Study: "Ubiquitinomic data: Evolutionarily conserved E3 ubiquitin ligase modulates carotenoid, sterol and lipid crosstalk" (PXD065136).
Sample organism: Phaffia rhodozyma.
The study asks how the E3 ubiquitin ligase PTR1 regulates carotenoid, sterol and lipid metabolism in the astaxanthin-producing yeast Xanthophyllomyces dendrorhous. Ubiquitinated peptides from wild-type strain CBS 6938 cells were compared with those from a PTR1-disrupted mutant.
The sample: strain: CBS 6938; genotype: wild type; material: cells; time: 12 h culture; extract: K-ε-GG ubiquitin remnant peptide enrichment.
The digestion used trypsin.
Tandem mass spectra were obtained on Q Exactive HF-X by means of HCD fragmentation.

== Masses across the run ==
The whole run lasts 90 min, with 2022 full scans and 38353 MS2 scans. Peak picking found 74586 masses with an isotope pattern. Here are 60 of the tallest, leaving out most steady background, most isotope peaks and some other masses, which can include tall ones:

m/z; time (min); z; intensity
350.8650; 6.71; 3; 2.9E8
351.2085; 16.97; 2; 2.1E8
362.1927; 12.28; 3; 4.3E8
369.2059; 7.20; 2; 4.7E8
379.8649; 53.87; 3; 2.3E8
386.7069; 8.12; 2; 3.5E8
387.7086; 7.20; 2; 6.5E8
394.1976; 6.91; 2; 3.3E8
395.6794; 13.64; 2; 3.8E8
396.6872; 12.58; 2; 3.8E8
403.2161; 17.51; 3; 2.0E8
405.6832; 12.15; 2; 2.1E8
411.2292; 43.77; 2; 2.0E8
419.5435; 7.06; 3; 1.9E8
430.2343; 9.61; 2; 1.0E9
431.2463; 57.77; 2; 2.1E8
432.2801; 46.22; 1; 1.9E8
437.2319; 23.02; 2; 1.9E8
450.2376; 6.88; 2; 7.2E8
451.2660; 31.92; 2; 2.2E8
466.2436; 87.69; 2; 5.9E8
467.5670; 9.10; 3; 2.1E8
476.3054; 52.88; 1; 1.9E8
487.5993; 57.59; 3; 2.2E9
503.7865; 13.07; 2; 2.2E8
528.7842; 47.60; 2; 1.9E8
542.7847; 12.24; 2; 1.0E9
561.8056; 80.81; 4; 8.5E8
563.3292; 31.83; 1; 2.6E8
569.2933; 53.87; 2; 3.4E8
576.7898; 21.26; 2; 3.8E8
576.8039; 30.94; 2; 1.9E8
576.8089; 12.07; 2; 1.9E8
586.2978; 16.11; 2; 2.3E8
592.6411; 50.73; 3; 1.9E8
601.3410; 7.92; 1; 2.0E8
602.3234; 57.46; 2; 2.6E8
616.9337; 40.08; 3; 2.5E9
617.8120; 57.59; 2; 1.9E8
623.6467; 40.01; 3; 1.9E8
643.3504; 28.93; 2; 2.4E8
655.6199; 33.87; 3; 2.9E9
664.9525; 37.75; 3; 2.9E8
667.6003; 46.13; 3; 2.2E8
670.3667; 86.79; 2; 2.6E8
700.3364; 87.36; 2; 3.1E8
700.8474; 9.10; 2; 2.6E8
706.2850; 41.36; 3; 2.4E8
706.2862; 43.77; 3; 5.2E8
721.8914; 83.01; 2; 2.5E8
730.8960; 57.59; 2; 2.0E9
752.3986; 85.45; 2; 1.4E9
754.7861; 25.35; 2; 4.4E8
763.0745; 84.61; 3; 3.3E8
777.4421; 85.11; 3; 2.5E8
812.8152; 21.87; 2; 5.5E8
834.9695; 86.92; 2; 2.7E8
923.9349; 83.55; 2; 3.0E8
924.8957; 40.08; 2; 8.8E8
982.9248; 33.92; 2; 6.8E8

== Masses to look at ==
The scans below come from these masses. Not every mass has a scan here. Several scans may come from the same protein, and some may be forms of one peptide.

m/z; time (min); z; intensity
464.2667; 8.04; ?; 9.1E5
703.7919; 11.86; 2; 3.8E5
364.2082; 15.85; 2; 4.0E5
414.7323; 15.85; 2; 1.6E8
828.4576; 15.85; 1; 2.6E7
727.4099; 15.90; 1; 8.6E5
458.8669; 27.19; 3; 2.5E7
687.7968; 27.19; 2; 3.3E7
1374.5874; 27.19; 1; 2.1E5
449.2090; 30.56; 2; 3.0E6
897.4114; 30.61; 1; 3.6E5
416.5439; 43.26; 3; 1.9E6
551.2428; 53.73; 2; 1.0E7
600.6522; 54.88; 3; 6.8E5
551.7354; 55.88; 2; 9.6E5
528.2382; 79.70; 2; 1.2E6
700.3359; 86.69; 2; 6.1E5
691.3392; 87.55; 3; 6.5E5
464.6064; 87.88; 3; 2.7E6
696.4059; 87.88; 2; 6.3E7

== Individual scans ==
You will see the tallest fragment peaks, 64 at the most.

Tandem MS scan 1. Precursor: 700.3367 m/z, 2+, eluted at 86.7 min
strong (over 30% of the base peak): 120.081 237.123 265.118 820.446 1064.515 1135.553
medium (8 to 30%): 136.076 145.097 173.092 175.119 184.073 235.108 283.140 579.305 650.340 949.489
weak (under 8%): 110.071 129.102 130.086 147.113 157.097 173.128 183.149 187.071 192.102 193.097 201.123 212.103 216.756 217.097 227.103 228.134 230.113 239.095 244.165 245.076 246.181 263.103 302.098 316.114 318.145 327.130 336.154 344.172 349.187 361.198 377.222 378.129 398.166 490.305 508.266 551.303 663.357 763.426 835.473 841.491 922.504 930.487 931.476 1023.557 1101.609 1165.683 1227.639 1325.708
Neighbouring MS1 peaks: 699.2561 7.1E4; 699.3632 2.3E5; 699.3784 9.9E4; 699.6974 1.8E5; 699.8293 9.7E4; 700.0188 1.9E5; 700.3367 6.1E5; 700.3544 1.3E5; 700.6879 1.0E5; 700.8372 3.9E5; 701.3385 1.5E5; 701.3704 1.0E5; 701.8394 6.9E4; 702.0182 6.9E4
Peak labels:
175.119 → y1 +R
361.198 → y2 +W
508.266 → y3 +F
579.305 → y4 +A
650.340 → y5 +A
763.426 → y6 +L
820.446 → y7 +G
949.489 → y8 +E
1064.515 → y9 +D
1135.553 → y10 +A
265.118 → b2 +TY
336.154 → b3 +A
344.172 → y2-NH3
931.476 → y8-H2O
318.145 → b3-H2O
237.123 → a2
187.071 → int(AD)
235.108 → int(YA)
245.076 → int(DE)
302.098 → int(DEG)
316.114 → int(ADE)
120.081 → imm(F)
136.076 → imm(Y)
Assignment: TYADEGLAAFWR (prob. 0.99)

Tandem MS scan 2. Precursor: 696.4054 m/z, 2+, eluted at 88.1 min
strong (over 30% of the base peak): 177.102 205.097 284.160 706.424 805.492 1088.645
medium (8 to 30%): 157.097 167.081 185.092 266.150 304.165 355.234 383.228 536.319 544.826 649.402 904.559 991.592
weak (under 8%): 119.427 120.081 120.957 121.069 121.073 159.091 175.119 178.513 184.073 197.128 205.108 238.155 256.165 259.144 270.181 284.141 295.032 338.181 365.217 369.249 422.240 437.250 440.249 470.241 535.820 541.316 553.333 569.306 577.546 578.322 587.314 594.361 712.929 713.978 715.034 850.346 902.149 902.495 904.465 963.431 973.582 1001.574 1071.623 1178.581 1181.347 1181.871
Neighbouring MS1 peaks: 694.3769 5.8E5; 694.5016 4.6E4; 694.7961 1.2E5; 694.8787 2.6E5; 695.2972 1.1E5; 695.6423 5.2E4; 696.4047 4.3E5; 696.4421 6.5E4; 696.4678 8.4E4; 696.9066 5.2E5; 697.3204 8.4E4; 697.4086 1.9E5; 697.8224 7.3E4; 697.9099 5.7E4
Peak labels:
175.119 → y1 +R
338.181 → y2 +Y
437.250 → y3 +V
536.319 → y4 +V
649.402 → y5 +I
706.424 → y6 +G
805.492 → y7 +V
904.559 → y8 +V
991.592 → y9 +S
1088.645 → y10 +P
544.826 → y10²⁺
594.361 → y11²⁺ +V
205.097 → b2 +GF
304.165 → b3 +V
587.314 → b6 +PSV
973.582 → y9-H2O
1071.623 → y10-NH3
535.820 → y10-H2O²⁺
470.241 → b5-H2O
569.306 → b6-H2O
177.102 → a2
157.097 → int(VG)
167.081 → int(PS-H2O)
185.092 → int(PS)
197.128 → int(VP)
256.165 → int(VVG)
266.150 → int(VPS-H2O)
270.181 → int(VGI)
284.160 → int(VPS)
369.249 → int(VVGI)
383.228 → int(VPSV)
440.249 → int(PSVVG)
553.333 → int(PSVVGI)
120.081 → imm(F)
Assignment: GFVPSVVGIVVYR (prob. 0.99)

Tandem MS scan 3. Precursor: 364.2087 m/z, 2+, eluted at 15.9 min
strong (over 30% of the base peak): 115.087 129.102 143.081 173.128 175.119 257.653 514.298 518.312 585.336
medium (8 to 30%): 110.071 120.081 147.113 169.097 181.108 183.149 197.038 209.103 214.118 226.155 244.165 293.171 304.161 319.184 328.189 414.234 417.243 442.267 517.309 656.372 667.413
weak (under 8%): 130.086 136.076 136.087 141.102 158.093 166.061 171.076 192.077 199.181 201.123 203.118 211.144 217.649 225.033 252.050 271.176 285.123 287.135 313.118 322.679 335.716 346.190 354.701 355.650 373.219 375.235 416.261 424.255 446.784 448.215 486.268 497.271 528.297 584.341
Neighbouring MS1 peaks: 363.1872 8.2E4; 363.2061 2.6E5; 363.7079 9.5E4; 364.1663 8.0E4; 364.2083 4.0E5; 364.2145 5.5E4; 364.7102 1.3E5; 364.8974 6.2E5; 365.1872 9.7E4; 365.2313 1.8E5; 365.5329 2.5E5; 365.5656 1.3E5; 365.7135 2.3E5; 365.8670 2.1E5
Peak labels:
175.119 → y1 +R
304.161 → y2 +E
417.243 → y3 +I
514.298 → y4 +P
257.653 → y4²⁺
585.336 → y5 +A
293.171 → y5²⁺
656.372 → y6 +A
143.081 → b2 +AA
214.118 → b3 +A
424.255 → b5 +PI
158.093 → y1-NH3
287.135 → y2-NH3
497.271 → y4-NH3
115.087 → a2
141.102 → int(AP-CO)
169.097 → int(AP)
183.149 → int(PI-CO)
211.144 → int(PI)
Assignment: AAAPIER (prob. 0.99)

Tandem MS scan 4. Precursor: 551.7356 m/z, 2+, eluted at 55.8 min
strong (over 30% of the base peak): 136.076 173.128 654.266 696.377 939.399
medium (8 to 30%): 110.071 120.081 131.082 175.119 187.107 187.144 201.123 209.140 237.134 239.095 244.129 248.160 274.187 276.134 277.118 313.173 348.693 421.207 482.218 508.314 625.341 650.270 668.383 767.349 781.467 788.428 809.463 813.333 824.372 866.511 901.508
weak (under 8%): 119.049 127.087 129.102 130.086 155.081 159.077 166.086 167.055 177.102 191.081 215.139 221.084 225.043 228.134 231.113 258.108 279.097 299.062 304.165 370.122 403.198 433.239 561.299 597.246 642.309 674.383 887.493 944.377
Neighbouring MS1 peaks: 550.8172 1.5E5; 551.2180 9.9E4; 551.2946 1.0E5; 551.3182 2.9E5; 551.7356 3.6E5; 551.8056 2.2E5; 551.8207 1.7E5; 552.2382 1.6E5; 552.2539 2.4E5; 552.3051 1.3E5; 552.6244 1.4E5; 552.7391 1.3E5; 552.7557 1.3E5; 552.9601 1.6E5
Peak labels:
175.119 → y1 +R
482.218 → y3 +C[Carbamidomethyl]F
597.246 → y4 +D
654.266 → y5 +G
767.349 → y6 +L
824.372 → y7 +G
939.399 → y8 +N[Deamidated]
279.097 → b2 +YN[Deamidated]
228.134 → int(GLG)
120.081 → imm(F)
136.076 → imm(Y)
Assignment: YN[Deamidated]GLGDC[Carbamidomethyl]FR (prob. 0.99)

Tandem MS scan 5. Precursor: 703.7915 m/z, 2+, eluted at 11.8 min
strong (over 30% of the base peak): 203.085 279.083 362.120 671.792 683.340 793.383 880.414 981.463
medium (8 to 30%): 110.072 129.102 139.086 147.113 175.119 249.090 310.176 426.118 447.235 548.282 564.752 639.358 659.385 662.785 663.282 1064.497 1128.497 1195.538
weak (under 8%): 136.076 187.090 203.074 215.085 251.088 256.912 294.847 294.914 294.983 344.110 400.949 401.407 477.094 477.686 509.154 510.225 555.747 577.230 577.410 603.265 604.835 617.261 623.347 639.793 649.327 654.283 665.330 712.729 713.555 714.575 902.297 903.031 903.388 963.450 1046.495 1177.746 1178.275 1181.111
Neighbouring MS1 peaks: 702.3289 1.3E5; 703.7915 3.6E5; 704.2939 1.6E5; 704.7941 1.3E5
Peak labels:
147.113 → y1 +K
310.176 → y2 +Y
447.235 → y3 +H
548.282 → y4 +T
649.327 → y5 +T
793.383 → y7 +GS
880.414 → y8 +S
981.463 → y9 +T
1128.497 → y10 +M[Oxidation]
564.752 → y10²⁺
279.083 → b2 +M[Oxidation]M
426.118 → b3 +M[Oxidation]
129.102 → y1-H2O
963.450 → y9-H2O
1064.497 → y10-CH4SO
555.747 → y10-H2O²⁺
1195.538 → y11-CH4SO
215.085 → b2-CH4SO
362.120 → b3-CH4SO
509.154 → b4-H2O
251.088 → a2
671.792 → parent-CH4SO²⁺
249.090 → int(M[Oxidation]T)
110.072 → imm(H)
136.076 → imm(Y)
Assignment: M[Oxidation]MM[Oxidation]TSGSTTHYK (prob. 0.50); alternatively MM[Oxidation]M[Oxidation]TSGSTTHYK (prob. 0.45)
Positional isomers that this scan does not fully resolve.

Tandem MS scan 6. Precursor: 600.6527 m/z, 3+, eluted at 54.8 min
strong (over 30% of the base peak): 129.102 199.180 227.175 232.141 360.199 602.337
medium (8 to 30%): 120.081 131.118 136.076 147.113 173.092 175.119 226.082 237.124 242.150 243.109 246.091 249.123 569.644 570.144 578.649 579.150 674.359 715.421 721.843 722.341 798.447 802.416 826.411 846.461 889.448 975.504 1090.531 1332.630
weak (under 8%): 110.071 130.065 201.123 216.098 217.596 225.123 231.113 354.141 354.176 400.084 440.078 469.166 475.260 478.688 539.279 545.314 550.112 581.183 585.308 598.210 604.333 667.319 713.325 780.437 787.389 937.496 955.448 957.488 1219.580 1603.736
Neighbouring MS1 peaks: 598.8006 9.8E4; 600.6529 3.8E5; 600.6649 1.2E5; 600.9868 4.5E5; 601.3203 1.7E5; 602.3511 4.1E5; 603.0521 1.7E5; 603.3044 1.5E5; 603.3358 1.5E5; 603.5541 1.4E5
Peak labels:
175.119 → y1 +R
232.141 → y2 +G
360.199 → y3 +Q
602.337 → y4 +K[GG]
715.421 → y5 +I
846.461 → y6 +M
975.504 → y7 +E
1090.531 → y8 +D
1332.630 → y10 +NQ
787.389 → y12²⁺ +IQ
227.175 → b2 +LL
585.308 → y4-NH3
957.488 → y7-H2O
721.843 → y11-H2O²⁺
722.341 → y11-NH3²⁺
199.180 → a2
242.150 → int(IQ)
243.109 → int(QN)
Assignment: LLIQNQDEMIK[GG]QGR (prob. 0.99)

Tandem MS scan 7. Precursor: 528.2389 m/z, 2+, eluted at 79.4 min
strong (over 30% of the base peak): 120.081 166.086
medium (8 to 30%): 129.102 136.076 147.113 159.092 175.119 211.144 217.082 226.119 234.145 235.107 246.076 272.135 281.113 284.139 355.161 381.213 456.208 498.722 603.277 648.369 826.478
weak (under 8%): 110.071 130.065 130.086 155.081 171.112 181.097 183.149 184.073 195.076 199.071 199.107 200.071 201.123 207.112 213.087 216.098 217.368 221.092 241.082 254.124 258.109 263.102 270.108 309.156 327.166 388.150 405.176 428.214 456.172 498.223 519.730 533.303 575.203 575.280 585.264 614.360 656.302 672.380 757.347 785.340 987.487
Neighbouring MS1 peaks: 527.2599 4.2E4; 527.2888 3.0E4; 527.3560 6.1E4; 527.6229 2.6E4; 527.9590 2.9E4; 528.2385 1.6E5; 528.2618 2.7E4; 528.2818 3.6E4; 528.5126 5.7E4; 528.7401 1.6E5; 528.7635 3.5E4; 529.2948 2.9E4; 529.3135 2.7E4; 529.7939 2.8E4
Peak labels:
166.086 → y1 +F
281.113 → y2 +D
199.107 → b2 +TP
327.166 → b3 +Q
456.208 → b4 +E
603.277 → b5 +F
263.102 → y2-H2O
181.097 → b2-H2O
309.156 → b3-H2O
585.264 → b5-H2O
656.302 → b6-H2O
757.347 → b7-H2O
171.112 → a2
428.214 → a4
575.280 → a5
199.071 → int(TD-H2O)
217.082 → int(TD)
226.119 → int(PQ)
258.109 → int(QE)
355.161 → int(PQE)
405.176 → int(QEF)
120.081 → imm(F)
Assignment: TPQEFATDF (prob. 0.99)

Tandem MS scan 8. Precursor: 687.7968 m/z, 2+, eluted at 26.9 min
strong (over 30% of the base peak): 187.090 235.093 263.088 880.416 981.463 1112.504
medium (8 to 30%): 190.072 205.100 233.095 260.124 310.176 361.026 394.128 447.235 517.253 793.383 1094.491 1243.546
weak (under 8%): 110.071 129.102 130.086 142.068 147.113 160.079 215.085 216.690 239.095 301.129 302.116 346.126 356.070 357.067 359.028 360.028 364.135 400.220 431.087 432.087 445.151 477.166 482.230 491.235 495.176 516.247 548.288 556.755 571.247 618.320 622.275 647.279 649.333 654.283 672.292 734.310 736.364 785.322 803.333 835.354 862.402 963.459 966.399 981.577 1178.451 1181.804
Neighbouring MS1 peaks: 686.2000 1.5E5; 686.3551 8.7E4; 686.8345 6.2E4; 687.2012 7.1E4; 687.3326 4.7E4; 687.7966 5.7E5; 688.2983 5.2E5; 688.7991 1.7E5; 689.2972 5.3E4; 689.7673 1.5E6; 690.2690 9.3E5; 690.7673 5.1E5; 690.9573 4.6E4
Peak labels:
147.113 → y1 +K
310.176 → y2 +Y
447.235 → y3 +H
548.288 → y4 +T
649.333 → y5 +T
736.364 → y6 +S
793.383 → y7 +G
880.416 → y8 +S
981.463 → y9 +T
491.235 → y9²⁺
1112.504 → y10 +M
556.755 → y10²⁺
1243.546 → y11 +M
622.275 → y11²⁺
263.088 → b2 +MM
394.128 → b3 +M
495.176 → b4 +T
129.102 → y1-H2O
130.086 → y1-NH3
862.402 → y8-H2O
963.459 → y9-H2O
482.230 → y9-H2O²⁺
1094.491 → y10-H2O
477.166 → b4-H2O
235.093 → a2
205.100 → int(MT-CO)
215.085 → int(MT-H2O)
233.095 → int(MT)
301.129 → int(HY)
346.126 → int(MMT-H2O)
364.135 → int(MMT)
110.071 → imm(H)
Assignment: MMMTSGSTTHYK (prob. 0.99)

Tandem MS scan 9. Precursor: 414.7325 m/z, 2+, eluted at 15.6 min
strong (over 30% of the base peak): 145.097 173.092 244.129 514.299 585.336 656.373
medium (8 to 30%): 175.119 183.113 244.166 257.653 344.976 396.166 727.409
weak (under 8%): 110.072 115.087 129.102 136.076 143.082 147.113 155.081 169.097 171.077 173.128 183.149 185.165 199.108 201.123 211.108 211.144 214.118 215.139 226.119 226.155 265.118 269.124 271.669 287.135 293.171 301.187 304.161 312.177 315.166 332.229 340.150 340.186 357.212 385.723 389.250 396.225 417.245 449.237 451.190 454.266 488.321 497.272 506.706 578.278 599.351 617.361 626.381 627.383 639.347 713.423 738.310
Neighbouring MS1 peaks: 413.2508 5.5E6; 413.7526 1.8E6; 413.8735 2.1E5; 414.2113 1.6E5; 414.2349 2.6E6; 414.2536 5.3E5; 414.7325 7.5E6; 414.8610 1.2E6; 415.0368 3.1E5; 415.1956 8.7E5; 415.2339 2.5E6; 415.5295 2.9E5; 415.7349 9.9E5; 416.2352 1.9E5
Against scan 3, this peptide measures about 101.05 Da heavier. The two peak together, so the shorter may have broken off the longer in the ion source. The peaks in common include that scan's y1, y2, y3, y4, y4²⁺, y5, y5²⁺ and y6. Shifted by that mass: scan 3's b2 to 244.129 (b3 here), b3 to 315.166 (b4 here).
Peak labels:
175.119 → y1 +R
304.161 → y2 +E
417.245 → y3 +I
514.299 → y4 +P
257.653 → y4²⁺
585.336 → y5 +A
293.171 → y5²⁺
656.373 → y6 +A
727.409 → y7 +A
173.092 → b2 +TA
244.129 → b3 +A
315.166 → b4 +A
287.135 → y2-NH3
497.272 → y4-NH3
639.347 → y6-NH3
155.081 → b2-H2O
226.119 → b3-H2O
145.097 → a2
115.087 → int(AA-CO)
143.082 → int(AA)
169.097 → int(AP)
183.149 → int(PI-CO)
211.144 → int(PI)
214.118 → int(AAA)
340.186 → int(PIE)
Assignment: TAAAPIER (prob. 0.99)

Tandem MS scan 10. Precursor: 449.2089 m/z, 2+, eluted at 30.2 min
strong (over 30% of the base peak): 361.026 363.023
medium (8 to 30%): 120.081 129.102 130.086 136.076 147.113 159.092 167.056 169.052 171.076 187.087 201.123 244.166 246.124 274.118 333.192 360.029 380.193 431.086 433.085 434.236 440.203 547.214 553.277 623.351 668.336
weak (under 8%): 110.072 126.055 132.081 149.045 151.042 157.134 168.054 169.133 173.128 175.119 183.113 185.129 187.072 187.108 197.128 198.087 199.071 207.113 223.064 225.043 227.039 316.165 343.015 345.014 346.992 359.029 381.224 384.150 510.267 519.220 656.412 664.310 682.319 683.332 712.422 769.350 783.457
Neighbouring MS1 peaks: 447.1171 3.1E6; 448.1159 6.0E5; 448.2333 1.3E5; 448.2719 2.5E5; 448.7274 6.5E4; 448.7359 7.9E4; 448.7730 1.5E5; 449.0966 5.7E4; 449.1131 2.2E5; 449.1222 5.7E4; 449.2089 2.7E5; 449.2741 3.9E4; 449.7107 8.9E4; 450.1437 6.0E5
Peak labels:
147.113 → y1 +K
333.192 → y2 +W
553.277 → y4 +GY
682.319 → y5 +E
769.350 → y6 +S
129.102 → y1-H2O
130.086 → y1-NH3
316.165 → y2-NH3
664.310 → y5-H2O
198.087 → b2-H2O
199.071 → b2-NH3
384.150 → b4-H2O
547.214 → b5-H2O
440.203 → parent-H2O²⁺
136.076 → imm(Y)
159.092 → imm(W)
Assignment: QSEGYWK (prob. 0.99)

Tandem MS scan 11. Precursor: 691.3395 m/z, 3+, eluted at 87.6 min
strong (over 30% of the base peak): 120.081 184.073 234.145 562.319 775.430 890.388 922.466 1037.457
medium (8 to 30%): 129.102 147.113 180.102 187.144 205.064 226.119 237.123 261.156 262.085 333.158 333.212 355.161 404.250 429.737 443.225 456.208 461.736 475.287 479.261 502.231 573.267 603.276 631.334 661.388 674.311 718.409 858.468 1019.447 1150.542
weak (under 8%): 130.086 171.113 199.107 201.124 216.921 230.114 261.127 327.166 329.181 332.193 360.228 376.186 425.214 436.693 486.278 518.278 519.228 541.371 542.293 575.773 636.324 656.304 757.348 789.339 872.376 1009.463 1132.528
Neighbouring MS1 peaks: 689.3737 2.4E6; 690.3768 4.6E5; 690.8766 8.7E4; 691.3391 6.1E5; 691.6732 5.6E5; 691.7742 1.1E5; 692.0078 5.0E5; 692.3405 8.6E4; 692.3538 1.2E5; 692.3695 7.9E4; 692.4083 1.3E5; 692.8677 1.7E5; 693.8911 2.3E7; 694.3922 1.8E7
Against scan 7, the neutral mass is about 1016.53 Da heavier. The peaks in common include that scan's b2, b3, b4 and b5.
Peak labels:
147.113 → y1 +K
234.145 → y2 +S
333.212 → y3 +V
404.250 → y4 +A
475.287 → y5 +A
562.319 → y6 +S
661.388 → y7 +V
718.409 → y8 +G
775.430 → y9 +G
922.466 → y10 +M[Oxidation]
461.736 → y10²⁺
518.278 → y11²⁺ +L
199.107 → b2 +TP
327.166 → b3 +Q
456.208 → b4 +E
603.276 → b5 +F
674.311 → b6 +A
890.388 → b8 +TD
1037.457 → b9 +F
1150.542 → b10 +L
129.102 → y1-H2O
130.086 → y1-NH3
858.468 → y10-CH4SO
429.737 → y10-CH4SO²⁺
486.278 → y11-CH4SO²⁺
656.304 → b6-H2O
757.348 → b7-H2O
872.376 → b8-H2O
1019.447 → b9-H2O
1132.528 → b10-H2O
171.113 → a2
1009.463 → a9
205.064 → int(M[Oxidation]G)
226.119 → int(PQ)
230.114 → int(SAA)
261.127 → int(LM[Oxidation])
262.085 → int(M[Oxidation]GG)
329.181 → int(VSAA)
355.161 → int(PQE)
376.186 → int(DFL)
502.231 → int(PQEF)
573.267 → int(PQEFA)
120.081 → imm(F)
Assignment: TPQEFATDFLM[Oxidation]GGVSAAVSK (prob. 0.99)

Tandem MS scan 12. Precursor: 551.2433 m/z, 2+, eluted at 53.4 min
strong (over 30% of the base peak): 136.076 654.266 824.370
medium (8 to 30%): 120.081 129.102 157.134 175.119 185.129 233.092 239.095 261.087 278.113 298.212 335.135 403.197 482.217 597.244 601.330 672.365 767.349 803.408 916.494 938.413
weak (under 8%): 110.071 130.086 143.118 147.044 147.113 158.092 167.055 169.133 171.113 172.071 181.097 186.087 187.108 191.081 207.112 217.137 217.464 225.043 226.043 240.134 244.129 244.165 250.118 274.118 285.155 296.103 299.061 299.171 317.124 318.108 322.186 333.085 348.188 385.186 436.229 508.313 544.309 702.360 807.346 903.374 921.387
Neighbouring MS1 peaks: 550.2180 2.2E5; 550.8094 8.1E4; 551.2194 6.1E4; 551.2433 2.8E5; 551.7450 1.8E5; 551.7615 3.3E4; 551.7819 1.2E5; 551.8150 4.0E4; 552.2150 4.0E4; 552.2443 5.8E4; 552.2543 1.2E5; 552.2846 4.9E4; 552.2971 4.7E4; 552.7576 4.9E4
Compared with scan 4, the neutral mass is about 0.98 Da lighter. Recurring here: that scan's y1, y3, y4, y5, y6 and y7. Moved by the same mass: scan 4's b2 to 278.113, y8 to 938.413.
Peak labels:
175.119 → y1 +R
322.186 → y2 +F
482.217 → y3 +C[Carbamidomethyl]
597.244 → y4 +D
654.266 → y5 +G
767.349 → y6 +L
824.370 → y7 +G
938.413 → y8 +N
278.113 → b2 +YN
335.135 → b3 +G
158.092 → y1-NH3
807.346 → y7-NH3
921.387 → y8-NH3
261.087 → b2-NH3
317.124 → b3-H2O
318.108 → b3-NH3
250.118 → a2
143.118 → int(GL-CO)
171.113 → int(GL)
172.071 → int(NG)
285.155 → int(NGL)
333.085 → int(GDC[Carbamidomethyl])
120.081 → imm(F)
136.076 → imm(Y)
Assignment: YNGLGDC[Carbamidomethyl]FR (prob. 0.99)
Likely interfering peptide: AILMAGPVGSGK/2 at m/z 550.81, with y1 147.113, b2 185.129, b3 298.212, y4 348.188, y6 544.309, y7 601.330, y8 672.365, y9 803.408, y10 916.494

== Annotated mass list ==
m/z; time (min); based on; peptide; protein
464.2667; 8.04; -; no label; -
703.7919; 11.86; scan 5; M[Oxidation]MM[Oxidation]TSGSTTHYK (site uncertain); ADP/ATP translocase (A0A0F7SX68)
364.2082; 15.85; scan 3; AAAPIER; ADP/ATP translocase (A0A0F7SX68)
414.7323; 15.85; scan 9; TAAAPIER; ADP/ATP translocase (A0A0F7SX68)
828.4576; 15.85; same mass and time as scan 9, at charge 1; TAAAPIER; ADP/ATP translocase (A0A0F7SX68)
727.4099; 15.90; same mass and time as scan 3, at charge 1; AAAPIER; ADP/ATP translocase (A0A0F7SX68)
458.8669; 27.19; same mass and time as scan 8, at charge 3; MMMTSGSTTHYK; ADP/ATP translocase (A0A0F7SX68)
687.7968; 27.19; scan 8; MMMTSGSTTHYK; ADP/ATP translocase (A0A0F7SX68)
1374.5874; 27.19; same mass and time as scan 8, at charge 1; MMMTSGSTTHYK; ADP/ATP translocase (A0A0F7SX68)
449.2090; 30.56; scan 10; QSEGYWK; ADP/ATP translocase (A0A0F7SX68)
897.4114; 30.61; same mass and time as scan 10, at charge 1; QSEGYWK; ADP/ATP translocase (A0A0F7SX68)
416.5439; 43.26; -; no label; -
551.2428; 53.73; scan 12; YNGLGDC[Carbamidomethyl]FR; ADP/ATP translocase (A0A0F7SX68)
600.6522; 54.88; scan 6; LLIQNQDEMIK[GG]QGR; ADP/ATP translocase (A0A0F7SX68)
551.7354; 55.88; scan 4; YN[Deamidated]GLGDC[Carbamidomethyl]FR; ADP/ATP translocase (A0A0F7SX68)
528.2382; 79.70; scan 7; TPQEFATDF; ADP/ATP translocase (A0A0F7SX68)
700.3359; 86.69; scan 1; TYADEGLAAFWR; ADP/ATP translocase (A0A0F7SX68)
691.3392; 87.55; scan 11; TPQEFATDFLM[Oxidation]GGVSAAVSK; ADP/ATP translocase (A0A0F7SX68)
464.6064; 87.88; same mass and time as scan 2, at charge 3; GFVPSVVGIVVYR; ADP/ATP translocase (A0A0F7SX68)
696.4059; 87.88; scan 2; GFVPSVVGIVVYR; ADP/ATP translocase (A0A0F7SX68)

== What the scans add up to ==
- Scans 1, 2, 3, 4, 5, 6, 7, 8, 9, 10, 11 and 12: 10 peptides of ADP/ATP translocase (A0A0F7SX68, Phaffia rhodozyma). These scans cover residues 8-35, 38-51, 56-64, 66-77, 108-114, 181-193 and 244-255 of its 310 residues.